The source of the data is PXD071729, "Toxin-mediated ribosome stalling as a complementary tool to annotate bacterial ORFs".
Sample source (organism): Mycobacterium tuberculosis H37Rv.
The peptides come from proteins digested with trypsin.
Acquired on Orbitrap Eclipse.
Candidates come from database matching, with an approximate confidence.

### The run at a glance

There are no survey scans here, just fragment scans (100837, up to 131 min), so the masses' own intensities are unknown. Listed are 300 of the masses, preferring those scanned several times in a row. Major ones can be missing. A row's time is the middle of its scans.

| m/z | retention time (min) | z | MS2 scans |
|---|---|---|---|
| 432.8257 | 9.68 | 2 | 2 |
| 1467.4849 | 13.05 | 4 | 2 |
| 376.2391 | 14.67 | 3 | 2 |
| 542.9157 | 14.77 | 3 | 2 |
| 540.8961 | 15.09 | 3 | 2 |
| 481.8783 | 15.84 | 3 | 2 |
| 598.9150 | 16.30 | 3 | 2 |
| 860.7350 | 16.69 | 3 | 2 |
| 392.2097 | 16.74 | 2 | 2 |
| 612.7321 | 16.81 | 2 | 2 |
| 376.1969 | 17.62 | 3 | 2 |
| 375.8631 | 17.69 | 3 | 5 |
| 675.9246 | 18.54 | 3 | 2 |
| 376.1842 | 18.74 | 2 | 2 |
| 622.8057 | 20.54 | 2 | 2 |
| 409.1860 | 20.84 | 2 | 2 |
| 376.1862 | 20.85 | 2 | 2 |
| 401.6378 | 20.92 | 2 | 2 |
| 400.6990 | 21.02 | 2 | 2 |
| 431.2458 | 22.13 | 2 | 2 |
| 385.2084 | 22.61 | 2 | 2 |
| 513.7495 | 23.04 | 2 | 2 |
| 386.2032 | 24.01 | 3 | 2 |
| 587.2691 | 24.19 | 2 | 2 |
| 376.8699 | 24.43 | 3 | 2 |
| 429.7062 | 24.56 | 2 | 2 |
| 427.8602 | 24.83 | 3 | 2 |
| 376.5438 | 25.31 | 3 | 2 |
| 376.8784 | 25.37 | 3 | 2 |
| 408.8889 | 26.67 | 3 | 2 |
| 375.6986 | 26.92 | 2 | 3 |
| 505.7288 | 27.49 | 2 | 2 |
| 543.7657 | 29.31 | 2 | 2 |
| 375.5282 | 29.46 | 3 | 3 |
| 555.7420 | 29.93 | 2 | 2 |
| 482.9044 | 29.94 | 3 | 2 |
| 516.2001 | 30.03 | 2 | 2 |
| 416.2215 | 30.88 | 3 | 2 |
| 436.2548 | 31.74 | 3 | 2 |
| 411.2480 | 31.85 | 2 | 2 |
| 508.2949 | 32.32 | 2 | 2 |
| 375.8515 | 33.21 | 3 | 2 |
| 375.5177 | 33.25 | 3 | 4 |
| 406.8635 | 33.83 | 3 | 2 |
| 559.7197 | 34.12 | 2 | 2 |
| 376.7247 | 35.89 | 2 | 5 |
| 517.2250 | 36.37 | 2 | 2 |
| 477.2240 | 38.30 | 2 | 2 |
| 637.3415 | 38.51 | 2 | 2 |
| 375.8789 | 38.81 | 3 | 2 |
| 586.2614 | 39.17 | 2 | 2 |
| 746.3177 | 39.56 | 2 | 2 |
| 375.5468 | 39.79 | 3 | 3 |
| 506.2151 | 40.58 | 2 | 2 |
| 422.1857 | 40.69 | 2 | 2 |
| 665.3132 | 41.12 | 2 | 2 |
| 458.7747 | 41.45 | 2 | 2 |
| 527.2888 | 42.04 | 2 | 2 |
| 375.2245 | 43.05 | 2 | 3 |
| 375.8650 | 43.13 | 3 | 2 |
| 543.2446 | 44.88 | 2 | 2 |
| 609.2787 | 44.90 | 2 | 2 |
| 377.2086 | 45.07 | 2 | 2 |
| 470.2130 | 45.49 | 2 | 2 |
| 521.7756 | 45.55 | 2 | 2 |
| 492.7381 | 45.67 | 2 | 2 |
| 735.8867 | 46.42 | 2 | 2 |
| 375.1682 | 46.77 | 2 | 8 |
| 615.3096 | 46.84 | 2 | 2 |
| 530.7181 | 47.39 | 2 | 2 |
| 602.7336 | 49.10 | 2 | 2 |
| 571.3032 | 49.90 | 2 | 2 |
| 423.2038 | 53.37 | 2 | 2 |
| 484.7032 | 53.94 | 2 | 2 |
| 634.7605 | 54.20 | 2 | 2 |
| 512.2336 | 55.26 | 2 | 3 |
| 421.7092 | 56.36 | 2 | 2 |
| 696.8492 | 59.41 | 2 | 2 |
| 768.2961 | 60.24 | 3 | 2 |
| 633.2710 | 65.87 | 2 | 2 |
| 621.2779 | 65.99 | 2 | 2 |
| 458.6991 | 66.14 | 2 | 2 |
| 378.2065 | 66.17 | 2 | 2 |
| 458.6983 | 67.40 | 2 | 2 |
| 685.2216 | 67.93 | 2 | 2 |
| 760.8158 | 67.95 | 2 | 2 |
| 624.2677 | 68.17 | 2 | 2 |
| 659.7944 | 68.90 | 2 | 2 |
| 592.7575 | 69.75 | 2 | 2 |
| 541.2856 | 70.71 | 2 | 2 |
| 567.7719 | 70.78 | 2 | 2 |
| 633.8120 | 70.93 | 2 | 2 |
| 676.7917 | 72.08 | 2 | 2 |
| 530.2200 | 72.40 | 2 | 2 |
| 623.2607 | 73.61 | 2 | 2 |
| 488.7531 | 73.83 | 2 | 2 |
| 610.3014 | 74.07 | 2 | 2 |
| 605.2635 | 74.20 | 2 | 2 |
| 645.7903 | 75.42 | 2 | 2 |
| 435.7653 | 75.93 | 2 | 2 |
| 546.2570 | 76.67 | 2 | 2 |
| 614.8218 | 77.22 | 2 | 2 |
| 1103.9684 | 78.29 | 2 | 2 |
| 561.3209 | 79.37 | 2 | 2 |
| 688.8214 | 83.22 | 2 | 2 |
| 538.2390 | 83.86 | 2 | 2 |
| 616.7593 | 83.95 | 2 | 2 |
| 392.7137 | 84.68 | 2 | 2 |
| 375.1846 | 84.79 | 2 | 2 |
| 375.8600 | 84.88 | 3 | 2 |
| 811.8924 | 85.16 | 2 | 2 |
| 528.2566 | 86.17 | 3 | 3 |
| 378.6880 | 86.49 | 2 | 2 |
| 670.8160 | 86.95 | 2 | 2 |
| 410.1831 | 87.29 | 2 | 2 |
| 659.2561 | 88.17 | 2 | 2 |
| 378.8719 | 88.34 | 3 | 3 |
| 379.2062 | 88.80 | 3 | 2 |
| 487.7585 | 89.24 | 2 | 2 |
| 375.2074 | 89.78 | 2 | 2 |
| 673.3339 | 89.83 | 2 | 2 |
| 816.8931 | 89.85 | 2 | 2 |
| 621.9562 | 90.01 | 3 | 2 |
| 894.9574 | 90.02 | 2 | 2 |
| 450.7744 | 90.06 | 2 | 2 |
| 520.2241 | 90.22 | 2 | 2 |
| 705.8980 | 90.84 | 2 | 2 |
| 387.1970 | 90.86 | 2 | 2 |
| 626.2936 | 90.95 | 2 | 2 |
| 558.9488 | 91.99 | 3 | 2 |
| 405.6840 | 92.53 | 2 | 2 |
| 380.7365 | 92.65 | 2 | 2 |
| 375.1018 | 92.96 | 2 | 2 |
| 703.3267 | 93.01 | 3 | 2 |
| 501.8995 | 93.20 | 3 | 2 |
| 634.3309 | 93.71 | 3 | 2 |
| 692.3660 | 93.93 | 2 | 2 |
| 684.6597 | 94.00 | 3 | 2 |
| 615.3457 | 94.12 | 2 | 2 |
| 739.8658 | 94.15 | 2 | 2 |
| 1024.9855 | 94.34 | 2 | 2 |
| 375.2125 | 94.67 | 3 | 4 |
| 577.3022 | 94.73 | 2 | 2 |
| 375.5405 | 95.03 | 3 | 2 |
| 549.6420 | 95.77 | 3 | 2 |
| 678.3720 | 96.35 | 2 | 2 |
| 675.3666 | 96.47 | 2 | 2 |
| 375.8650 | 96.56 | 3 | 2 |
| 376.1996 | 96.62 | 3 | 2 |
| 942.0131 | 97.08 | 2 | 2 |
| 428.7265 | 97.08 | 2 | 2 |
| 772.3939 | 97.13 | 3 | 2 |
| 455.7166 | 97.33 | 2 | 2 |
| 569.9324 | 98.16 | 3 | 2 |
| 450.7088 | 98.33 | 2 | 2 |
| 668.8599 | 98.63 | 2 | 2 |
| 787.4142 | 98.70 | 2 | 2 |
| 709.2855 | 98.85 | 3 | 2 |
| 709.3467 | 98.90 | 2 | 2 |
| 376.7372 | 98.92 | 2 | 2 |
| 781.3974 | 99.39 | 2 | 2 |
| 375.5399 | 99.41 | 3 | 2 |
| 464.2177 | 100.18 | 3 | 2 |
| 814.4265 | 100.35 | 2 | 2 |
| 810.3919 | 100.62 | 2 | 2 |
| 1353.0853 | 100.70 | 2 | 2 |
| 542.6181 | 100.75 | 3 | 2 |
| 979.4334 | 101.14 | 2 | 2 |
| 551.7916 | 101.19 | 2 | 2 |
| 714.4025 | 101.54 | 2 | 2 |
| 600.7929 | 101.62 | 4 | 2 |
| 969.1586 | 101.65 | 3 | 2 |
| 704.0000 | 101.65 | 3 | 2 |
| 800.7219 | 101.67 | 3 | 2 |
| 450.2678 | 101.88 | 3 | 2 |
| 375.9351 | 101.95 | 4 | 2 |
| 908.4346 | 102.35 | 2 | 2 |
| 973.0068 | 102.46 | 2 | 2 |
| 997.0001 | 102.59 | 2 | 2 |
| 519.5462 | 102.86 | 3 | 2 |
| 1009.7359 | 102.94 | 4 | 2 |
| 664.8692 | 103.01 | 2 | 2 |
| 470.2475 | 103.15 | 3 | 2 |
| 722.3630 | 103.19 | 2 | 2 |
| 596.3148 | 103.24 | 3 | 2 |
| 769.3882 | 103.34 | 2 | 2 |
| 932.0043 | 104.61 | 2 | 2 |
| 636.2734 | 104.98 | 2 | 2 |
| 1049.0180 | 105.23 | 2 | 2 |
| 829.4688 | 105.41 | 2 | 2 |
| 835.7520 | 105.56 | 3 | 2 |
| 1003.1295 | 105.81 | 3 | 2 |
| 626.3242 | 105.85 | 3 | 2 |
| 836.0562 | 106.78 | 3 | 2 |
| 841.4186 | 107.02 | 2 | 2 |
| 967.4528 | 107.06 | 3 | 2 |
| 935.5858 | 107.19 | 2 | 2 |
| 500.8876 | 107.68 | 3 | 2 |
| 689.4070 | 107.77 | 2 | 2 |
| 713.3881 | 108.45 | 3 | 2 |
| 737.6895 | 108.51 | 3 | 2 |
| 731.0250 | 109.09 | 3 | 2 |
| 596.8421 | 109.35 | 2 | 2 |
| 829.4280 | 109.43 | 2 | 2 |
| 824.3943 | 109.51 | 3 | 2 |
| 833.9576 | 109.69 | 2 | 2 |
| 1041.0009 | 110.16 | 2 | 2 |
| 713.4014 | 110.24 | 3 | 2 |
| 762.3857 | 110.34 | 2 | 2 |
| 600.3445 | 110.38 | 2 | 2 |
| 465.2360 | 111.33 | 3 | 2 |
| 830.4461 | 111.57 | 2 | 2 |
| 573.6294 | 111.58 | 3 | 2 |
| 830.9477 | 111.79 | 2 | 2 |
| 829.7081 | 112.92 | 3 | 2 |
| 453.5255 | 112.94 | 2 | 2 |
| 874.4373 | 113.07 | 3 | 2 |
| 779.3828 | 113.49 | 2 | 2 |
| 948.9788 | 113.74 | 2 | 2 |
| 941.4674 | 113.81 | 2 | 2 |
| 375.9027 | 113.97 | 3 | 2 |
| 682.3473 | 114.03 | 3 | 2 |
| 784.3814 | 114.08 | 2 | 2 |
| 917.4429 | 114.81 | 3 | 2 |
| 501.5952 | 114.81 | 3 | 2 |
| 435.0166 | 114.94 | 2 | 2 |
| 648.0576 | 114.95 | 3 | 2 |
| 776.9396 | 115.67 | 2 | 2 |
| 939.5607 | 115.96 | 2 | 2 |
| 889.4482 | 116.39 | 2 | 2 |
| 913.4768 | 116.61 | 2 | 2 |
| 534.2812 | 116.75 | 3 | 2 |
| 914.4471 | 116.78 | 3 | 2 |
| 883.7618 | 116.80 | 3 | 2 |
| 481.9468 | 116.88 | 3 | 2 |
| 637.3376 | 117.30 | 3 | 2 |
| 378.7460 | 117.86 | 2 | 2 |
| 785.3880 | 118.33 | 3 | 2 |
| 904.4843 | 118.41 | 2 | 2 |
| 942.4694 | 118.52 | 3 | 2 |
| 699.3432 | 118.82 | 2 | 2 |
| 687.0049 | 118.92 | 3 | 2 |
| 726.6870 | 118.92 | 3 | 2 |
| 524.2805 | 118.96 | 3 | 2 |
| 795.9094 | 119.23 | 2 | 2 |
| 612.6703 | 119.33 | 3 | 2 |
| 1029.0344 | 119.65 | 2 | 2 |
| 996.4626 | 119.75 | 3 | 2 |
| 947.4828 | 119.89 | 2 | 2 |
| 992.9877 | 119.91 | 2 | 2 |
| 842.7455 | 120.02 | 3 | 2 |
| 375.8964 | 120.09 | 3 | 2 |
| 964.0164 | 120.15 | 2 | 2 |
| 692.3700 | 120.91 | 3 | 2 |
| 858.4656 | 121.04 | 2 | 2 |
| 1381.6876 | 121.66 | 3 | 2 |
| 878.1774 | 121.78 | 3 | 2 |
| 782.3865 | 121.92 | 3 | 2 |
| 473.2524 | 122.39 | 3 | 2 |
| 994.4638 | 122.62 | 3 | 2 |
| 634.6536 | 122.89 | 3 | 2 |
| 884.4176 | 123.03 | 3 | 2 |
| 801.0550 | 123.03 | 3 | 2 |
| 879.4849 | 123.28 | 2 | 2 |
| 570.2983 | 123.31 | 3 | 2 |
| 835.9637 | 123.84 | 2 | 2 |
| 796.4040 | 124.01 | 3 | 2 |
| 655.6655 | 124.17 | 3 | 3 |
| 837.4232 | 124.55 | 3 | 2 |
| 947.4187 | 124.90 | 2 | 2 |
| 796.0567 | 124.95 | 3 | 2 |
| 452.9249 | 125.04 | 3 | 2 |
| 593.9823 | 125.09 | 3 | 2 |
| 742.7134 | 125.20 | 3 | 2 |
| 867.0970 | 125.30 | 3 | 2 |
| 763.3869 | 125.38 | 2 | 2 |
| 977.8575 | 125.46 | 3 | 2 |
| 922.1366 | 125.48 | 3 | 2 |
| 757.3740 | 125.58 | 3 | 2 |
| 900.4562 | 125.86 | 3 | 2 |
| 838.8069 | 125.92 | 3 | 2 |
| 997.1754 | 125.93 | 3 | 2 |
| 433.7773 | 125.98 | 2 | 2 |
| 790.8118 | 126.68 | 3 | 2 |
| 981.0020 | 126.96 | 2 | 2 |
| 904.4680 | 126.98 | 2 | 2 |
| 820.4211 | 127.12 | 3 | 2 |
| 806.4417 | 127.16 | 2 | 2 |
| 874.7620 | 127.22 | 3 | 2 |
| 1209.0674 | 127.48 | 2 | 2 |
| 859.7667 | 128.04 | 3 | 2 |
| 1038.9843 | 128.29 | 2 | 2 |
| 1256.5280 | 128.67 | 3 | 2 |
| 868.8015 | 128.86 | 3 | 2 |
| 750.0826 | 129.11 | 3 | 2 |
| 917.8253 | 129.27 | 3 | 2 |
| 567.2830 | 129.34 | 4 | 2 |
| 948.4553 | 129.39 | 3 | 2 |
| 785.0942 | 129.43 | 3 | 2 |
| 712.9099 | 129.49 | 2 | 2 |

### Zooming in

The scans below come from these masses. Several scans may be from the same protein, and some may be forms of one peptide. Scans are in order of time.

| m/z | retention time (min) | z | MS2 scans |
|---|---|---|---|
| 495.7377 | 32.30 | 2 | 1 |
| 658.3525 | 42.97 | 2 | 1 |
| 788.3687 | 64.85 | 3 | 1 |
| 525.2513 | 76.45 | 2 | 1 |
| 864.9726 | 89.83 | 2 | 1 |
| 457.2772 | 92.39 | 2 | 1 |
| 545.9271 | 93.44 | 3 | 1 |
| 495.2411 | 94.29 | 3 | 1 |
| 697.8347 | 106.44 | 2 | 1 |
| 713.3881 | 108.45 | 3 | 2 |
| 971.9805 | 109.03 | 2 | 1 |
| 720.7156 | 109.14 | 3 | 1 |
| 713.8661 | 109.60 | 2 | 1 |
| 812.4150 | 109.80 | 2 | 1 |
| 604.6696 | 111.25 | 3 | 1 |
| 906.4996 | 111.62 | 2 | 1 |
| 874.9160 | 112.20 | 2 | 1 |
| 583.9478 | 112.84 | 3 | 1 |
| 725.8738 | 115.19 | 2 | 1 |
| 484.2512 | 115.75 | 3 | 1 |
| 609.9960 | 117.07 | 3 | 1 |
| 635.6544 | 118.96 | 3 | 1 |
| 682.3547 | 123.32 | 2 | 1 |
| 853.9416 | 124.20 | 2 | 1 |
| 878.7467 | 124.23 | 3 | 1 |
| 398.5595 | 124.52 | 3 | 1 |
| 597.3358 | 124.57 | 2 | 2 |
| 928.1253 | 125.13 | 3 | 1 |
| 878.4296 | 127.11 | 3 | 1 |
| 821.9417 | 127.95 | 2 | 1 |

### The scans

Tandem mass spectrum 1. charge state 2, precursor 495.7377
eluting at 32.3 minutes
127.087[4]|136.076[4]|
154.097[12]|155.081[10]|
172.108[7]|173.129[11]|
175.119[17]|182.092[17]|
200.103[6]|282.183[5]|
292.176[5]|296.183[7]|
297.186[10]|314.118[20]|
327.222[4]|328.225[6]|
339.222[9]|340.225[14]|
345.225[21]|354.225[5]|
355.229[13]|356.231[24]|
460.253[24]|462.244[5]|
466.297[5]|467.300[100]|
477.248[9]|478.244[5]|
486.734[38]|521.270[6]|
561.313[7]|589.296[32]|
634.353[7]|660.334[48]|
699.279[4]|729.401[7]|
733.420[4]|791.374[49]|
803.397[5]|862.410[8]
Proposed peptides: {"QAMAEDAVR": "99%"}
Protein: Alanine racemase (alr, P9WQA9)
Ion assignments:
172.108	a2
175.119	y1
182.092	b2-H2O
200.103	b2
314.118	b3-NH3
345.225	y3
460.253	y4
486.734	precursor-H2O++
589.296	y5
660.334	y6
699.279	b7-H2O
791.374	y7
862.410	y8

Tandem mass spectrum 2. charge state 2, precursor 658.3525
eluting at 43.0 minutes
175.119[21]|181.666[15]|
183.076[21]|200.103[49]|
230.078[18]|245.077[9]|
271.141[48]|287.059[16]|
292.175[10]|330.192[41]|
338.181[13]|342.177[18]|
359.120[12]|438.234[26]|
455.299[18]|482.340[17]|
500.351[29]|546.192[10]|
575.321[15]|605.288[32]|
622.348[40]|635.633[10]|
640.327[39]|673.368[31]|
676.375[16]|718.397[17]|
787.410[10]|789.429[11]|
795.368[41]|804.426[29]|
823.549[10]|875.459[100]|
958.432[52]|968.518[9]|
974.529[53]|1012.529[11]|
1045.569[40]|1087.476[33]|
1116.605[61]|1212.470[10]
Proposed peptides: {"AQAAVAQTGLTER": "99%"}
Protein: Possible transferase (Rv3729, O69696)
Ion assignments:
175.119	y1
183.076	b2-NH3
200.103	b2
271.141	b3
342.177	b4
438.234	y8++
575.321	y5
676.375	y6
787.410	y7-NH3
804.426	y7
875.459	y8
974.529	y9
1012.529	b11
1045.569	y10
1116.605	y11

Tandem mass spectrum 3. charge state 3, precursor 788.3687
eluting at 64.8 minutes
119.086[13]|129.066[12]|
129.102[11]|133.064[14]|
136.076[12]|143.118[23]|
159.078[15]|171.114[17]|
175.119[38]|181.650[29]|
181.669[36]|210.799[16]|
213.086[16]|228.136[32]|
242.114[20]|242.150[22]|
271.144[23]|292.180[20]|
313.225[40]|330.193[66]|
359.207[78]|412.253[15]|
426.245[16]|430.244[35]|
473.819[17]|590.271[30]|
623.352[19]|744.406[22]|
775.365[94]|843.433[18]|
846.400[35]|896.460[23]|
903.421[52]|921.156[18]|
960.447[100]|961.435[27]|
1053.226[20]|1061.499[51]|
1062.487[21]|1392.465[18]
Proposed peptides: {"VAGIAADTGSATGTETGGAGQC[Carbamidomethyl]APSR": "99%"}
Protein: Conserved protein (Rv0791c, I6X9T8)
Ion assignments:
129.066	int. AG
143.118	a2
159.078	int. TG
171.114	b2
175.119	y1
228.136	b3
242.150	int. AGI
359.207	y3
412.253	b5
430.244	y4
590.271	y5
775.365	y7
843.433	b10
846.400	y8
896.460	b11-H2O
903.421	y9
960.447	y10
1061.499	y11

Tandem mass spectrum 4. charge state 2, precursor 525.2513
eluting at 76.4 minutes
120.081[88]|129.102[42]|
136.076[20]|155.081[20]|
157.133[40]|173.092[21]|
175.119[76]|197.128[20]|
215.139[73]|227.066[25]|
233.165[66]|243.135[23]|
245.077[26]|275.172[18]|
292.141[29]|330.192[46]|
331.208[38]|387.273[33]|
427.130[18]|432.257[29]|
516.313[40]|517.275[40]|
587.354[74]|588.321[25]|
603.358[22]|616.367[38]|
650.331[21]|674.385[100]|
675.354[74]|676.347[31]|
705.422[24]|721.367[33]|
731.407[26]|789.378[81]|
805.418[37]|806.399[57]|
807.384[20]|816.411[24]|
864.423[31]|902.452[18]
Proposed peptides: {"EDMSAELVR": "99%"}
Protein: Phosphomethylpyrimidine synthase (thiC, P9WG79)
Ion assignments:
175.119	y1
227.066	b2-H2O
245.077	b2
387.273	y3
516.313	y4
587.354	y5
674.385	y6
805.418	y7
902.452	y8-H2O

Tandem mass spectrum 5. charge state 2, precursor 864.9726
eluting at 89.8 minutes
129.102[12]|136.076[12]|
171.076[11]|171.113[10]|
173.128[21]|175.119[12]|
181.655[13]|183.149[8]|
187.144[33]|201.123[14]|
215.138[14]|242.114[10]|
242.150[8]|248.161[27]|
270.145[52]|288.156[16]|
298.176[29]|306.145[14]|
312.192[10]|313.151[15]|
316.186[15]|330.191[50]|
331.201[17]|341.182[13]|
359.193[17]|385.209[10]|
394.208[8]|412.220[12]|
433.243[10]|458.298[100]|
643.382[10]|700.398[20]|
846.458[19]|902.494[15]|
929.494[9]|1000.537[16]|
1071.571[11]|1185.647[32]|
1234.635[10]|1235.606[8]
Proposed peptides: {"TITVEPSVTTGPIAGSAK": "90%"}
Protein: Phosphomethylpyrimidine synthase (thiC, P9WG79)
Ion assignments:
129.102	y1-H2O
187.144	a2
201.123	y2-NH3
215.138	b2
242.150	int. IAG
288.156	y3-NH3
298.176	b3-H2O
316.186	b3
359.193	int. VTTG
385.209	int. PSVT
433.243	y5
643.382	y7
700.398	y8
902.494	y10
1071.571	y12-NH3
1185.647	y13

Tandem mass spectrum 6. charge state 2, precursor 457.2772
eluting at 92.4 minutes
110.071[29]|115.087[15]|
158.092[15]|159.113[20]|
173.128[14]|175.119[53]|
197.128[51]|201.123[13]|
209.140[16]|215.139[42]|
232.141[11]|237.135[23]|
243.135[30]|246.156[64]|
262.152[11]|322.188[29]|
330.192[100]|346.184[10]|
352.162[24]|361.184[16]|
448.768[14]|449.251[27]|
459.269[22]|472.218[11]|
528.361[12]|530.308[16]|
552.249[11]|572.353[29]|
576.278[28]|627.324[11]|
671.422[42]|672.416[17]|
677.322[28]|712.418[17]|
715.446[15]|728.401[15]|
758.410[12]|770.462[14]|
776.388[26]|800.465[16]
Proposed peptides: {"LEVLINGR": "99%"}
Protein: Alanine racemase (alr, P9WQA9)
Ion assignments:
158.092	y1-NH3
175.119	y1
215.139	a2
232.141	y2
243.135	b2
346.184	y3
448.768	precursor-NH3++
459.269	y4
572.353	y5
671.422	y6
800.465	y7
Probable co-eluting peptide: ELDVHVTSQDAR, 3+, precursor 457.23. Ions: y2 246.156, y3 361.184, y5 576.278, y6 677.322, y7 776.388

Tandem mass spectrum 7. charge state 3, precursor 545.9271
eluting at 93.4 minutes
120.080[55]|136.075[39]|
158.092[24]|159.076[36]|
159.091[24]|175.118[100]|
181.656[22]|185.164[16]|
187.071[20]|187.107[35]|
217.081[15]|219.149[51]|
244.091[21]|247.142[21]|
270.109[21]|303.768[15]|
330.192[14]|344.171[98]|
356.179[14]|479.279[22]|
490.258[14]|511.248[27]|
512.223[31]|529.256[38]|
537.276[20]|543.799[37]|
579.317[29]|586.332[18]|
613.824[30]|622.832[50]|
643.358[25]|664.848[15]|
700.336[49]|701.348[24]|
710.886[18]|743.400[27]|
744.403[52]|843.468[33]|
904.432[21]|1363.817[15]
Proposed peptides: {"EDM[Oxidation]SAELVRDEVAR": "90%"}
Protein: Phosphomethylpyrimidine synthase (thiC, P9WG79)
Ion assignments:
158.092	y1-NH3
175.118	y1
217.081	a2
479.279	y8++
543.799	y9++
579.317	y10++
613.824	y11-H2O++
622.832	y11++

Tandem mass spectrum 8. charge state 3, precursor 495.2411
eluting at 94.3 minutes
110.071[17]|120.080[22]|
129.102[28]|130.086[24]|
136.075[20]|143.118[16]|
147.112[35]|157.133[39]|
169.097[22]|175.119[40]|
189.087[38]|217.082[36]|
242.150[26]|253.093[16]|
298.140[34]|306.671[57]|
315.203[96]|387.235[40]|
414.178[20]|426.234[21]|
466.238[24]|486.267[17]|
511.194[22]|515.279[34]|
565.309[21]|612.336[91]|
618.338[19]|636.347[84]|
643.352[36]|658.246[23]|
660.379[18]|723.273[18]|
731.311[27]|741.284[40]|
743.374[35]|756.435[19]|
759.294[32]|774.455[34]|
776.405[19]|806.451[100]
Proposed peptides: {"EFHDETLPAEPAK": "99%"}
Protein: Phosphomethylpyrimidine synthase (thiC, P9WG79)
Ion assignments:
110.071	immonium H
120.080	immonium F
129.102	y1-H2O
130.086	y1-NH3
147.112	y1
298.140	int. PAE
306.671	y6++
315.203	y3
414.178	b3
426.234	y4-H2O
511.194	b4-H2O
515.279	y5
612.336	y6
658.246	b5
741.284	b6-H2O
759.294	b6
Probable co-eluting peptide: ALGIAVYQR, 2+, precursor 495.79. Ions: y1 175.119, b3 242.150, y3 466.238, y4 565.309, y5 636.347, y7 806.451

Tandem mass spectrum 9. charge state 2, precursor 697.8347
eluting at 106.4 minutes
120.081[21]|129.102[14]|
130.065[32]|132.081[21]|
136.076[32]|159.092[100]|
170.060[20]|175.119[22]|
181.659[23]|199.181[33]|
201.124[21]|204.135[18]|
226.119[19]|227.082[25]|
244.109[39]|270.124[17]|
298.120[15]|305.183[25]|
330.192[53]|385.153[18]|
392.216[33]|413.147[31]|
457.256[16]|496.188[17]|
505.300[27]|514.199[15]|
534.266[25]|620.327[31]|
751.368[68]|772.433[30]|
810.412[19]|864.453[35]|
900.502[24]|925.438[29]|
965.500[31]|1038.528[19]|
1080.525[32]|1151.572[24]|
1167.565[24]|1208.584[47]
Proposed peptides: {"WGADTIMDLSTGK": "99%"}
Protein: Phosphomethylpyrimidine synthase (thiC, P9WG79)
Ion assignments:
129.102	y1-H2O
159.092	immonium W
201.124	int. LS
204.135	y2
244.109	b2
305.183	y3
392.216	y4
505.300	y5
620.327	y6
751.368	y7
864.453	y8
965.500	y9
1080.525	y10
1151.572	y11
1208.584	y12
Probable co-eluting peptide: LLELDYLGGSGTR, 2+, precursor 697.37. Ions: y1 175.119, y6 534.266, y8 810.412, y9 925.438, y10 1038.528, y11 1167.565

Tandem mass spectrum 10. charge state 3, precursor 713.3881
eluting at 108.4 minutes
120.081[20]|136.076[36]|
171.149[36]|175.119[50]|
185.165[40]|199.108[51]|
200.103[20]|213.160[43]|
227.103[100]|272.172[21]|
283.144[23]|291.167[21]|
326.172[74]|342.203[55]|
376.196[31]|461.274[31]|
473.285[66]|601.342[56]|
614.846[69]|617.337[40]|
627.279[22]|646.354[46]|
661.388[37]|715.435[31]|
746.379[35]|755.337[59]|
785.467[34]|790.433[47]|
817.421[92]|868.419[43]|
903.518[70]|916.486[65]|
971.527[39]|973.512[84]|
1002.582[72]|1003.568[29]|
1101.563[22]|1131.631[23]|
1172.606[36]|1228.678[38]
Proposed peptides: {"VIEIVGTSPDGVDAAIQGGLAR": "90%"}
Protein: Conserved protein (Rv1498A, I6XY36)
Ion assignments:
175.119	y1
185.165	a2
213.160	b2
342.203	b3
473.285	y5
601.342	y6
785.467	y8
971.527	y10
Probable co-eluting peptide: NPESQAQLVAQGVAEQLSNR, 3+, precursor 713.70. Ions: y3 376.196, y5 617.337, y6 746.379, b7 755.337, y7 817.421, b8 868.419, y8 916.486, y9 973.512, y10 1101.563, y11 1172.606

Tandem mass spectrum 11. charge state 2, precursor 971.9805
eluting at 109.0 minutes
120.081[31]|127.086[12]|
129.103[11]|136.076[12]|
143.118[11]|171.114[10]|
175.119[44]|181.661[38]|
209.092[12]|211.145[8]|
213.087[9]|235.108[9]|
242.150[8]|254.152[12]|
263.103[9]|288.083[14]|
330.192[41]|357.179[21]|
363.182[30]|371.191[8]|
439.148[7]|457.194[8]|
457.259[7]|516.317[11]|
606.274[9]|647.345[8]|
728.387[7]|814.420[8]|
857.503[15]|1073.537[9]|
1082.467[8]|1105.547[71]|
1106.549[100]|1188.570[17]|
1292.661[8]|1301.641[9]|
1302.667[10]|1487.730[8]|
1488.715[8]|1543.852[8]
Proposed peptides: {"AVADVWLDNSGSPEDLVR": "98%"}
Protein: Dephospho-CoA kinase (coaE, P9WPA3)
Ion assignments:
143.118	a2
171.114	b2
175.119	y1
242.150	b3
357.179	b4
728.387	y6
1073.537	y10
1188.570	y11
1301.641	y12
1487.730	y13
Probable co-eluting peptide: GDDFDTSVPGVFVAGDMGR, 2+, precursor 971.44. Ions: b3 288.083, y3 363.182, y6 606.274, y11 1105.547

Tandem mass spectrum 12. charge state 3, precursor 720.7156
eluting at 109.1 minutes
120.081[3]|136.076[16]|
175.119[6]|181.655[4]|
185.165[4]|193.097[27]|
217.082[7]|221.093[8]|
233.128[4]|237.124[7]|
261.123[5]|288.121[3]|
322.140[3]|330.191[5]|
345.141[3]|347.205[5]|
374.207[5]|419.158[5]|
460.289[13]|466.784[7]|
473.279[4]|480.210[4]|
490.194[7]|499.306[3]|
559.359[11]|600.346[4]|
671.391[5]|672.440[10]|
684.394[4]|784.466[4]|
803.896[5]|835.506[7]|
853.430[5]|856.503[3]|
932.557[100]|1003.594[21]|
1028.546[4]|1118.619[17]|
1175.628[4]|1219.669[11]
Proposed peptides: {"VIEIVGTSPDGVDAAIQGGLAR plus a sodium ion in place of a proton (+21.982 Da), site not determined": "40%"}
Protein: Conserved protein (Rv1498A, I6XY36), if the peptide is right
Ion assignments:
175.119	y1
185.165	a2
473.279	y5
803.896	y17++
853.430	y18++
856.503	y9

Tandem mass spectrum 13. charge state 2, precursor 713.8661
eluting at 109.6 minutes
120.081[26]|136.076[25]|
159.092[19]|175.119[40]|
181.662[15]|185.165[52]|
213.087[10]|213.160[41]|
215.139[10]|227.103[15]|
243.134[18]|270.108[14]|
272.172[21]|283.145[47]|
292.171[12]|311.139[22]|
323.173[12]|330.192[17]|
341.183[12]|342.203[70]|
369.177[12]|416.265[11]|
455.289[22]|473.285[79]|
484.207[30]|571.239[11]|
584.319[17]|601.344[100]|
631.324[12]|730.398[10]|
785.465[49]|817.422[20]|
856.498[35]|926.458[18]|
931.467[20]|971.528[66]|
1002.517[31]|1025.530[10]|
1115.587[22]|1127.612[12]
Relative to scan 10, the neutral mass is about 711.42 Da lighter. Recurring here: scan 10's y1, y5, y6, y8 and y10.
Proposed peptides: {"SPDGVDAAIQGGLAR": "99%"}
Protein: Conserved protein (Rv1498A, I6XY36)
Ion assignments:
175.119	y1
270.108	int. PDG
369.177	int. PDGV
416.265	y4
473.285	y5
484.207	int. PDGVD
571.239	b6
584.319	y6-NH3
601.344	y6
785.465	y8
856.498	y9
971.528	y10
1127.612	y12

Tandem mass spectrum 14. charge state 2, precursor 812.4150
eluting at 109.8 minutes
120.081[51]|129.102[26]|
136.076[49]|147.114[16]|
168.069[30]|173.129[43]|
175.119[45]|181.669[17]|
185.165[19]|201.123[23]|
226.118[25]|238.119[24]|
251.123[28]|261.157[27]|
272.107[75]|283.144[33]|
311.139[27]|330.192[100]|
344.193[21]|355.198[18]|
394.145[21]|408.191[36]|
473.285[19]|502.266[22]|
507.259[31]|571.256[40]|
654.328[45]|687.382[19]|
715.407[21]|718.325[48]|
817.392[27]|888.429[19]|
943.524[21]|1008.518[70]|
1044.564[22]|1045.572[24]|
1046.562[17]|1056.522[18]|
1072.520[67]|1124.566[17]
Proposed peptides: {"TVTDYTDILEGAGLR": "85%"}
Protein: Possible transferase (Rv3729, O69696)
Ion assignments:
136.076	immonium Y
173.129	a2
175.119	y1
201.123	b2
473.285	y5
715.407	y7
943.524	y9
1044.564	y10
1045.572	y10 iso1

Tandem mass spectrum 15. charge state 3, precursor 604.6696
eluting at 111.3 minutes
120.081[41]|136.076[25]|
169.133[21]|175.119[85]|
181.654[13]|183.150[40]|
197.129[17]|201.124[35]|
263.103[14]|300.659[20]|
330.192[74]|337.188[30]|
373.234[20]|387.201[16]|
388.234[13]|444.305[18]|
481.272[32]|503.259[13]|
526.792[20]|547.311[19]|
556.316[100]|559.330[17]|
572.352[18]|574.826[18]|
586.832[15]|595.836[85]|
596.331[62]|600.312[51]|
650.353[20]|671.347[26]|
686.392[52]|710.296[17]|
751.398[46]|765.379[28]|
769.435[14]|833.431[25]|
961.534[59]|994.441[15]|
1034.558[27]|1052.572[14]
Proposed peptides: {"NSPVPVGTVPIYQALEK": "60%"}
Protein: Phosphomethylpyrimidine synthase (thiC, P9WG79), if the peptide is right
Ion assignments:
136.076	immonium Y
481.272	y8++
751.398	y6
961.534	y8

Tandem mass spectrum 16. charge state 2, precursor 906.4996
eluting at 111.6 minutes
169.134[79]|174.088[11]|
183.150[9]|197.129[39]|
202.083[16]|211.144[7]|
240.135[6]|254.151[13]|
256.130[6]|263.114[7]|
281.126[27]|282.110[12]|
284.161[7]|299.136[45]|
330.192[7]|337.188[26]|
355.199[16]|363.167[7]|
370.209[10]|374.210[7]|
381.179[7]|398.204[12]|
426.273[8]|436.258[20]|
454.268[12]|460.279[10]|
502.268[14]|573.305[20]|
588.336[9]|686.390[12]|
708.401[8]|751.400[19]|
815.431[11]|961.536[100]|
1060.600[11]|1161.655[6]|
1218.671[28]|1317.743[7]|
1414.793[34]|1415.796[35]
Proposed peptides: {"NSPVPVGTVPIYQALEK": "99%"}
Protein: Phosphomethylpyrimidine synthase (thiC, P9WG79)
Ion assignments:
169.134	int. PV-CO
174.088	a2
183.150	int. PI-CO
197.129	int. PV
202.083	b2
211.144	int. PI
254.151	int. PVG
281.126	b3-H2O
282.110	b3-NH3
284.161	int. SPV
299.136	b3
355.199	int. PVGT
363.167	int. YQA
370.209	a4
374.210	int. PIY
381.179	b4-NH3
398.204	b4
454.268	int. PVGTV
460.279	y4
502.268	int. PIYQ
573.305	int. PIYQA
588.336	y5
686.390	int. PIYQAL
751.400	y6
961.536	y8
1060.600	y9
1161.655	y10
1218.671	y11
1317.743	y12
1414.793	y13
1415.796	y13 iso1

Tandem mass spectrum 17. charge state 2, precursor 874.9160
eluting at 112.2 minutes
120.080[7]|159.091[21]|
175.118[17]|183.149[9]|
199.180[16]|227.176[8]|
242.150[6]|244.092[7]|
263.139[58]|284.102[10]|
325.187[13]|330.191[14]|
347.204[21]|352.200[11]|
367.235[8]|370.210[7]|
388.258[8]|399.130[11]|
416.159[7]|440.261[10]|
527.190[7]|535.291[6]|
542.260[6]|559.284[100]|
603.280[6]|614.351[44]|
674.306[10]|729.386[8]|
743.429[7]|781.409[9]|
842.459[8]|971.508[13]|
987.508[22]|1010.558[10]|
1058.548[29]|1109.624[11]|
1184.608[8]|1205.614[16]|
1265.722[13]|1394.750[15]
Proposed peptides: {"WNDQFALSLDPDTAR": "99%"}
Protein: Phosphomethylpyrimidine synthase (thiC, P9WG79)
Ion assignments:
120.080	immonium F
159.091	immonium W
175.118	y1
244.092	int. DQ
284.102	b2-NH3
347.204	y3
399.130	b3-NH3
416.159	b3
527.190	b4-NH3
542.260	y5-NH3
559.284	y5
674.306	y6
987.508	y9
1058.548	y10
1205.614	y11

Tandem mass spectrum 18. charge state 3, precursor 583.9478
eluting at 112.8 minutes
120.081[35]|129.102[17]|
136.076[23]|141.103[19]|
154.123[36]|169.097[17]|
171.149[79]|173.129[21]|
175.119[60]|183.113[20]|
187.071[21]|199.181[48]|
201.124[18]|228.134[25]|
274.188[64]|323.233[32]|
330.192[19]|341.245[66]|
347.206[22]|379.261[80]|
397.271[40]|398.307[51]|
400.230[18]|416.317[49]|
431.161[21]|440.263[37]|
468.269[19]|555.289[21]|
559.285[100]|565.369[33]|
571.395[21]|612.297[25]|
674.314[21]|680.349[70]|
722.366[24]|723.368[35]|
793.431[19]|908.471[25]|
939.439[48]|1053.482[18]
Proposed peptides: {"WNDQFALSLDPDTAR as its M+1 isotope": "75%"}
Protein: Phosphomethylpyrimidine synthase (thiC, P9WG79), if the peptide is right
Ion assignments:
120.081	immonium F
175.119	y1
347.206	y3
559.285	y5
674.314	y6

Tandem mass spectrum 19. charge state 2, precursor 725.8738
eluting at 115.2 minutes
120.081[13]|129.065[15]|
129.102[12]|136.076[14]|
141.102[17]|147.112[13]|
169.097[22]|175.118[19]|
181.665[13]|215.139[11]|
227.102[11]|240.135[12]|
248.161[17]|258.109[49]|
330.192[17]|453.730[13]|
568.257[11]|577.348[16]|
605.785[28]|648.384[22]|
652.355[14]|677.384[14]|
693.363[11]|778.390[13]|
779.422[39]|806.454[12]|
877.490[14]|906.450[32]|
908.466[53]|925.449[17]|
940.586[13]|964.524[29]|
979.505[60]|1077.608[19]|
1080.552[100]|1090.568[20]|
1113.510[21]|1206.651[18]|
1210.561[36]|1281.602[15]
Proposed peptides: {"AGEITAEMAFIAAR": "99%"}
Protein: Phosphomethylpyrimidine synthase (thiC, P9WG79)
Ion assignments:
120.081	immonium F
129.065	b2
175.118	y1
215.139	int. IT
258.109	b3
577.348	y5
648.384	y6
779.422	y7
908.466	y8
979.505	y9
1080.552	y10
Probable co-eluting peptide: FPELSAYQIINR, 2+, precursor 725.89. Ions: y6 806.454, y7 877.490, y8 964.524, y9 1077.608, y10 1206.651

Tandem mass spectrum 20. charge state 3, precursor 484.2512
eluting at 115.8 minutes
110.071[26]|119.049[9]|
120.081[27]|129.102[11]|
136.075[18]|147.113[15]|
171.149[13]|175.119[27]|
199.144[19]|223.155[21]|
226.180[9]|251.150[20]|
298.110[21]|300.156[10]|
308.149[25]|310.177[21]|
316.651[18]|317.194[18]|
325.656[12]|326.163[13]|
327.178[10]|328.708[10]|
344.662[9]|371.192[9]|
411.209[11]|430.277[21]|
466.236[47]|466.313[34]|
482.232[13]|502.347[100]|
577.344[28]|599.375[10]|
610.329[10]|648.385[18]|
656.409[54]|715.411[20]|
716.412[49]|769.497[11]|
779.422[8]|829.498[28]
Same neutral mass as scan 19, at another charge. The peaks in common include that scan's y1, y5, y6 and y7.
Proposed peptides: {"AGEITAEMAFIAAR": "99%"}
Protein: Phosphomethylpyrimidine synthase (thiC, P9WG79)
Ion assignments:
120.081	immonium F
175.119	y1
317.194	y3
371.192	b4
430.277	y4
577.344	y5
648.385	y6
779.422	y7

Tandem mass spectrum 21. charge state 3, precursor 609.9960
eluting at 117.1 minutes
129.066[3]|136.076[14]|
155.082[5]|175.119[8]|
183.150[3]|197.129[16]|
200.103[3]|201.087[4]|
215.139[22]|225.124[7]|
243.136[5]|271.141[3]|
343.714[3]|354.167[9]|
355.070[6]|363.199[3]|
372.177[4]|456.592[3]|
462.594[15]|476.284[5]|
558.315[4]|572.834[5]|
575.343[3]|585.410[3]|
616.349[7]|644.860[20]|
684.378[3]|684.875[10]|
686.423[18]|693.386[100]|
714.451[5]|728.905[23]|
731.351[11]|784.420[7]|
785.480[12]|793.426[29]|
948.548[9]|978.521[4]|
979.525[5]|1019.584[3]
Proposed peptides: {"EIEAPGSGATLQVPFRR": "99%"}
Protein: Phosphomethylpyrimidine synthase (thiC, P9WG79)
Ion assignments:
155.082	int. PG
175.119	y1
197.129	int. VP
201.087	int. EA
215.139	a2
225.124	b2-H2O
243.136	b2
354.167	b3-H2O
372.177	b3
558.315	y4-NH3
572.834	y10++
575.343	y4
616.349	y11++
644.860	y12++
684.378	y13-H2O++
684.875	y13-NH3++
693.386	y13++
728.905	y14++
784.420	y15-H2O++
793.426	y15++
Probable co-eluting peptide: AGAAYAELALLR, 2+, precursor 609.85. Ions: b2 129.066, b3 200.103, b4 271.141, y5 585.410, y6 714.451, y8 948.548, y9 1019.584

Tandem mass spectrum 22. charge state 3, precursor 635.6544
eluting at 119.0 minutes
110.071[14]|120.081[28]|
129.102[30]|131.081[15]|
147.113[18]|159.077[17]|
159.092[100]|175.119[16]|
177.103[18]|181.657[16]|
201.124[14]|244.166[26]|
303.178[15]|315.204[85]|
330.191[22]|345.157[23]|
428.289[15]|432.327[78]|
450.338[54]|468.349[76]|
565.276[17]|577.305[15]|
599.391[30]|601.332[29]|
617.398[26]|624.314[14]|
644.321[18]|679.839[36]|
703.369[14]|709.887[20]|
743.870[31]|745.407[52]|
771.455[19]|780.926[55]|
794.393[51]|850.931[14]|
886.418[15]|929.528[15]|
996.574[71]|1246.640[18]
Proposed peptides: {"GFLTQASEAAGRDPDTLR": "90%"}
Protein: Conserved protein (Rv0791c, I6X9T8)
Ion assignments:
120.081	immonium F
175.119	y1
177.103	a2
601.332	y5
644.321	y12++
679.839	y13++
743.870	y14++
794.393	y15++
850.931	y16++
Probable co-eluting peptide: SAWAAVDAHPEGVSVLPAK, 3+, precursor 635.67. Ions: y1 147.113, b2 159.077, y3 315.204, b3 345.157, y4 428.289, y10 996.574

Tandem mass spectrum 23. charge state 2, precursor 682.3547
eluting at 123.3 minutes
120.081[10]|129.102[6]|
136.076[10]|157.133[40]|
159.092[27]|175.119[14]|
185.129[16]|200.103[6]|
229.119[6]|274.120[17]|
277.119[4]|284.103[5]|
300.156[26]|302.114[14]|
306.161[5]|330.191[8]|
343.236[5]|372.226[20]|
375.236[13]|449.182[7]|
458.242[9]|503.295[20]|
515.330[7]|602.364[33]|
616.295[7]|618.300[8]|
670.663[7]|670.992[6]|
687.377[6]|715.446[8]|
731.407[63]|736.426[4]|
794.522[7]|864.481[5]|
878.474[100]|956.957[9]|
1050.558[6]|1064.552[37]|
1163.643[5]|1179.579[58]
Proposed peptides: {"ALDWFEVQSIR": "99%"}
Protein: Conserved protein (Rv1498A, I6XY36)
Ion assignments:
120.081	immonium F
157.133	a2
159.092	immonium W
175.119	y1
185.129	b2
229.119	int. LD
274.120	int. DW-CO
277.119	int. FE
300.156	b3
302.114	int. DW
375.236	y3
449.182	int. DWF
503.295	y4
602.364	y5
731.407	y6
878.474	y7
1064.552	y8
1179.579	y9

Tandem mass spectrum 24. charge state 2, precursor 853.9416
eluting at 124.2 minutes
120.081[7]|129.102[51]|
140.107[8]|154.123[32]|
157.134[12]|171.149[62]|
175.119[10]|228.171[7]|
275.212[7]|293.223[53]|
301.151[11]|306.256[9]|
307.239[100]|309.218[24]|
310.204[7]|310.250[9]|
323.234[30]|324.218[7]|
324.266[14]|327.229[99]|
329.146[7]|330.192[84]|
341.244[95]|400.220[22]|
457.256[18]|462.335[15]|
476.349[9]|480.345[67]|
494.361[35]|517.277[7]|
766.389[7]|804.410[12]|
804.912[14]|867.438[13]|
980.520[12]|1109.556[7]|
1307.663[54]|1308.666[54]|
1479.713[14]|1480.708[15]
Proposed peptides: {"VKGDPTELTWEIYR": "90%"}
Protein: Phosphomethylpyrimidine synthase (thiC, P9WG79)
Ion assignments:
175.119	y1
228.171	b2
400.220	b4
766.389	y5
804.410	y13++
804.912	y13++ iso1
867.438	y6
980.520	y7
1109.556	y8
1307.663	y10
1308.666	y10 iso1
1479.713	y12
1480.708	y12 iso1

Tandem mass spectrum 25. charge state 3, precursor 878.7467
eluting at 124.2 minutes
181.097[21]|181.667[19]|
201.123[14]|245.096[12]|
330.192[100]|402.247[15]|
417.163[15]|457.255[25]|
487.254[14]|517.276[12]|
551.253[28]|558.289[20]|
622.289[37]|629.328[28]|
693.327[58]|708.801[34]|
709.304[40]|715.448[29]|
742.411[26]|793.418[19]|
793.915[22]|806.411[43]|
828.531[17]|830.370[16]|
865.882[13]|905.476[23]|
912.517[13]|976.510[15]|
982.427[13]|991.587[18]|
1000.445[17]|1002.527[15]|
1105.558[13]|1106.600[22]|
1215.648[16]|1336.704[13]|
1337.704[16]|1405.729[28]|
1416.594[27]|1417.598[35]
Proposed peptides: {"EYAAEHGLETEADIEAVLAAGM[Oxidation]AEK": "90%"}
Protein: Phosphomethylpyrimidine synthase (thiC, P9WG79)
Ion assignments:
417.163	int. TEAD
487.254	y5-CH4SO
551.253	y5
558.289	y6-CH4SO
622.289	y6
629.328	y7-CH4SO
693.327	y7
708.801	b13++
709.304	b13++ iso1
742.411	y8-CH4SO
806.411	y8
905.476	y9
912.517	y10-CH4SO
976.510	y10
982.427	b9-H2O
1000.445	b9
1105.558	y11
1416.594	b13
1417.598	b13 iso1

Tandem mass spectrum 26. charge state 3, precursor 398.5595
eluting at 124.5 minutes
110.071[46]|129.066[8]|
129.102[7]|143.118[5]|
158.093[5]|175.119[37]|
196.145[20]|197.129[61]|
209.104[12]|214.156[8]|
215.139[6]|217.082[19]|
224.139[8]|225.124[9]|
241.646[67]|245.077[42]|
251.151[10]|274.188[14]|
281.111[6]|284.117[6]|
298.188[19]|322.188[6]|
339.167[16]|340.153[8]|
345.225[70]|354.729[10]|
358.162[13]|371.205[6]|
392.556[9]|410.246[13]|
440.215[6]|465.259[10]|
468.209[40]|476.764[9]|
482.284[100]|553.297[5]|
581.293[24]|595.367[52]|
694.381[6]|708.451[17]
Proposed peptides: {"QLDELLHAVR": "99%"}
Protein: Alanine racemase (alr, P9WQA9)
Ion assignments:
110.071	immonium H
158.093	y1-NH3
175.119	y1
209.104	int. HA
214.156	a2
217.082	int. DE-CO
224.139	b2-H2O
225.124	b2-NH3
241.646	y4++
245.077	int. DE
251.151	int. LH
274.188	y2
298.188	y5++
322.188	int. LHA
339.167	b3-H2O
340.153	b3-NH3
345.225	y3
354.729	y6++
358.162	int. LDE
392.556	precursor-H2O+++
410.246	y7-H2O++
465.259	y4-NH3
468.209	b4-H2O
476.764	y8++
482.284	y4
581.293	b5-H2O
595.367	y5
694.381	b6-H2O
708.451	y6

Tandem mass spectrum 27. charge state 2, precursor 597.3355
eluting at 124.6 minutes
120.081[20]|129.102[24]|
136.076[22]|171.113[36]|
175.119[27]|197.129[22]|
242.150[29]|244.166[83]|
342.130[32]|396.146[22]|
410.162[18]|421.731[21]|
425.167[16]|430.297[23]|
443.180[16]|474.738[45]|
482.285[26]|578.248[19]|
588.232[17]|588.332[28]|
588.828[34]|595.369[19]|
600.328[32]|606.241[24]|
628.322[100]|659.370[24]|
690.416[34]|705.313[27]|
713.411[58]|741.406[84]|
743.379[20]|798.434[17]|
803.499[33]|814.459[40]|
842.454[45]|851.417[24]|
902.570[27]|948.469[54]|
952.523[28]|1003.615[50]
The same neutral mass as scan 26, at another charge and at about the same time. Shared peaks include that scan's y1, y4 and y5.
Proposed peptides: {"QLDELLHAVR": "90%"}
Protein: Alanine racemase (alr, P9WQA9)
Ion assignments:
175.119	y1
242.150	b2
482.285	y4
588.332	precursor-H2O++
588.828	precursor-NH3++
595.369	y5
952.523	y8
Probable co-eluting peptide: LGAAMGADVTVLSQSLKK, 3+, precursor 597.00. Ions: b2 171.113, y6 690.416, y7 803.499, y8 902.570, y9 1003.615

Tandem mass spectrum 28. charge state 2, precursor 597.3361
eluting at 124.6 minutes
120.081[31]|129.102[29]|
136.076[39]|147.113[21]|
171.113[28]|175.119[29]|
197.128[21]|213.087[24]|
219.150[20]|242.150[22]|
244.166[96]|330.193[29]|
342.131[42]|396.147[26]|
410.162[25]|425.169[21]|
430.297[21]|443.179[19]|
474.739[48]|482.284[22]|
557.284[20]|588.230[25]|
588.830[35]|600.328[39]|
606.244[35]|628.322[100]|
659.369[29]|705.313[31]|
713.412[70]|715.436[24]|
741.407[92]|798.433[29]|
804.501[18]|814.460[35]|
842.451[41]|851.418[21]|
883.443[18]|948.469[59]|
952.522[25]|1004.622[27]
The same precursor as scan 27 and at about the same time. Recurring here: that scan's b2, y1, y4 and y8.
Proposed peptides: {"QLDELLHAVR": "90%"}
Protein: Alanine racemase (alr, P9WQA9)
Ion assignments:
175.119	y1
242.150	b2
482.284	y4
588.830	precursor-NH3++
952.522	y8

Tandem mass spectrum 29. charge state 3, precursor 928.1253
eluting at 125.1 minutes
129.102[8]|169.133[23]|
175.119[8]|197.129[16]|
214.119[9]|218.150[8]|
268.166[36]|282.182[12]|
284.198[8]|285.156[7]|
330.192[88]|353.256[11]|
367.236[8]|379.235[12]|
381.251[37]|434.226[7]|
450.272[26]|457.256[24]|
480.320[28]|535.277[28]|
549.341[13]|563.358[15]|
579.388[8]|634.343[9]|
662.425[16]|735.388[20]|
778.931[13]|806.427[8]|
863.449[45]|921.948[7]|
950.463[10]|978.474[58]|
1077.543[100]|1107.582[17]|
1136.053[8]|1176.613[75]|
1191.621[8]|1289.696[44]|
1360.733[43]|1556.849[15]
Proposed peptides: {"VNANIGNSAVTSSIAEEVDKM[Oxidation]VW[Trp->Kynurenin]ATR": "30%"}
Protein: Phosphomethylpyrimidine synthase (thiC, P9WG79), if the peptide is right
Ion assignments:
175.119	y1
214.119	b2
285.156	b3
921.948	y16++
1136.053	y21++

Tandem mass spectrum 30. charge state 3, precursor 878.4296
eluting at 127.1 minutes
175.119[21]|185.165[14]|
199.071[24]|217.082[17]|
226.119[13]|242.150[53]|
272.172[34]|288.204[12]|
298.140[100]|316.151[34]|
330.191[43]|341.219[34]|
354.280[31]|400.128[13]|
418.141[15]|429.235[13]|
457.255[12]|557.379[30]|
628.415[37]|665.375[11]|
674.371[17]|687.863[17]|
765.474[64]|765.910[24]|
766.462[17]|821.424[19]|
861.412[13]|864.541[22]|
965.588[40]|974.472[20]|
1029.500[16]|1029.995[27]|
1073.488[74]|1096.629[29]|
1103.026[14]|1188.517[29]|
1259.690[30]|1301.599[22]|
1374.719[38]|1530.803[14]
Proposed peptides: {"DTVIEQC[Carbamidomethyl]EQGVDYMTVHAGVLLR": "99%"}
Protein: Phosphomethylpyrimidine synthase (thiC, P9WG79)
Ion assignments:
175.119	y1
199.071	b2-H2O
217.082	b2
288.204	y2
298.140	b3-H2O
316.151	b3
400.128	int. EQC[Carbamidomethyl]-H2O
418.141	int. EQC[Carbamidomethyl]
429.235	b4
557.379	y5
628.415	y6
687.863	y12++
765.474	y7
765.910	y14++
821.424	y15-NH3++
864.541	y8
965.588	y9
974.472	y17++
1029.500	y18-H2O++
1029.995	y18-NH3++
1096.629	y10
1103.026	y19++
1259.690	y11
1374.719	y12
1530.803	y14
Probable co-eluting peptide: LQVLLDPDEWEELR, 2+, precursor 877.95. Ions: b2 242.150, b3 341.219, y6 861.412, y8 1073.488, y9 1188.517, y10 1301.599

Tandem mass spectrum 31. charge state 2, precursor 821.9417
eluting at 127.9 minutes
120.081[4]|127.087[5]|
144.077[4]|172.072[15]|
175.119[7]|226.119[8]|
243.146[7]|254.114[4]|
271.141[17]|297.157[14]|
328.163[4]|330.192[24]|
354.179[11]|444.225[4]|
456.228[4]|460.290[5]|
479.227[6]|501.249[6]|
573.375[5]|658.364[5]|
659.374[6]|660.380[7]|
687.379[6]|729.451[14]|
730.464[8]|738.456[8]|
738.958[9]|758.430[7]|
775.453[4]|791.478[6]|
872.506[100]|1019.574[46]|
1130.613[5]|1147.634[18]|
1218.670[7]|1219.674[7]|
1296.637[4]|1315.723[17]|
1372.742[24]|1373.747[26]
Proposed peptides: {"NGVGPAQFPAMLTALR": "99%"}
Protein: Alanine racemase (alr, P9WQA9)
Ion assignments:
120.081	immonium F
144.077	a2
172.072	b2
175.119	y1
226.119	int. GPA
243.146	a3
254.114	b3-NH3
271.141	b3
297.157	int. PAQ
328.163	b4
354.179	int. GPAQ
444.225	int. PAQF
460.290	y4
479.227	b6-NH3
573.375	y5
658.364	y12++
758.430	y7-NH3
775.453	y7
872.506	y8
1019.574	y9
1130.613	y10-NH3
1147.634	y10
1218.670	y11
1219.674	y11 iso1
1315.723	y12
1372.742	y13
1373.747	y13 iso1

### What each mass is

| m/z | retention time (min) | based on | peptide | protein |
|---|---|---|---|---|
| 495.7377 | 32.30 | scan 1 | QAMAEDAVR | alr |
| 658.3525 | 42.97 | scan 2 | AQAAVAQTGLTER | Possible transferase (O69696) |
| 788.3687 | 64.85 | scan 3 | VAGIAADTGSATGTETGGAGQC[Carbamidomethyl]APSR | Conserved protein (I6X9T8) |
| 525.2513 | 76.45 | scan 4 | EDMSAELVR | thiC |
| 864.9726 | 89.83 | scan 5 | TITVEPSVTTGPIAGSAK | thiC |
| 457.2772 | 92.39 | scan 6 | LEVLINGR | alr |
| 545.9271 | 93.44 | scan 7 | EDM[Oxidation]SAELVRDEVAR | thiC |
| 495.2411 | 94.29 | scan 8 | EFHDETLPAEPAK | thiC |
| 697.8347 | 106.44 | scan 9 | WGADTIMDLSTGK | thiC |
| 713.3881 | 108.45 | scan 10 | VIEIVGTSPDGVDAAIQGGLAR | Conserved protein (I6XY36) |
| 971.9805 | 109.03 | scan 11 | AVADVWLDNSGSPEDLVR | coaE |
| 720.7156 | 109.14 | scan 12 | VIEIVGTSPDGVDAAIQGGLAR with a sodium ion in place of a proton (+21.982 Da) (unlocalised) (only a guess) | Conserved protein (I6XY36), if the peptide is right |
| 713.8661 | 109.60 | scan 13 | SPDGVDAAIQGGLAR | Conserved protein (I6XY36) |
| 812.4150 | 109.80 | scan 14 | TVTDYTDILEGAGLR | Possible transferase (O69696) |
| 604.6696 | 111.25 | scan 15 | NSPVPVGTVPIYQALEK (uncertain) | thiC, if the peptide is right |
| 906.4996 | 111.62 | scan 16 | NSPVPVGTVPIYQALEK | thiC |
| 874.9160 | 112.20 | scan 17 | WNDQFALSLDPDTAR | thiC |
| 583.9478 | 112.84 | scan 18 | WNDQFALSLDPDTAR as its M+1 isotope (uncertain) | thiC, if the peptide is right |
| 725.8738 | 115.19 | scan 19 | AGEITAEMAFIAAR | thiC |
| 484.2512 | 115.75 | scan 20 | AGEITAEMAFIAAR | thiC |
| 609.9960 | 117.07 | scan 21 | EIEAPGSGATLQVPFRR | thiC |
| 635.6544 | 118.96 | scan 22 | GFLTQASEAAGRDPDTLR | Conserved protein (I6X9T8) |
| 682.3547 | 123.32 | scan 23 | ALDWFEVQSIR | Conserved protein (I6XY36) |
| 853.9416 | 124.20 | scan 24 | VKGDPTELTWEIYR | thiC |
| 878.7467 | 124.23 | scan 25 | EYAAEHGLETEADIEAVLAAGM[Oxidation]AEK | thiC |
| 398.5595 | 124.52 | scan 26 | QLDELLHAVR | alr |
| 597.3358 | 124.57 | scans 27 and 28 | QLDELLHAVR | alr |
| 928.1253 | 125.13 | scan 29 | VNANIGNSAVTSSIAEEVDKM[Oxidation]VW[Trp->Kynurenin]ATR (only a guess) | thiC, if the peptide is right |
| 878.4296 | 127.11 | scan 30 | DTVIEQC[Carbamidomethyl]EQGVDYMTVHAGVLLR | thiC |
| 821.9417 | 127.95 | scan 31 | NGVGPAQFPAMLTALR | alr |

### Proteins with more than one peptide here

- Scans 1, 6, 26, 27, 28 and 31: 4 peptides of Alanine racemase (alr, P9WQA9). These scans cover residues 113-122, 141-165 and 302-309 of its 384 residues.
- Scans 2 and 14: 2 peptides of Possible transferase (Rv3729, O69696). These scans cover residues 600-612 and 693-707 of its 776 residues.
- Scans 3 and 22: 2 peptides of Conserved protein (Rv0791c, I6X9T8). These scans cover residues 60-85 and 245-262 of its 347 residues.
- Scans 4, 5, 7, 8, 9, 16, 17, 19, 20, 21, 24, 25 and 30: 12 peptides of Phosphomethylpyrimidine synthase (thiC, P9WG79). These scans cover residues 2-19, 23-39, 89-116, 169-181, 193-246, 456-483 and 506-530 of its 547 residues. Scans 15, 18 and 29 may belong here too.
- Scans 10, 13 and 23: 3 peptides of Conserved protein (Rv1498A, I6XY36). These scans cover residues 8-29 and 36-46 of its 70 residues. Scan 12 may belong here too.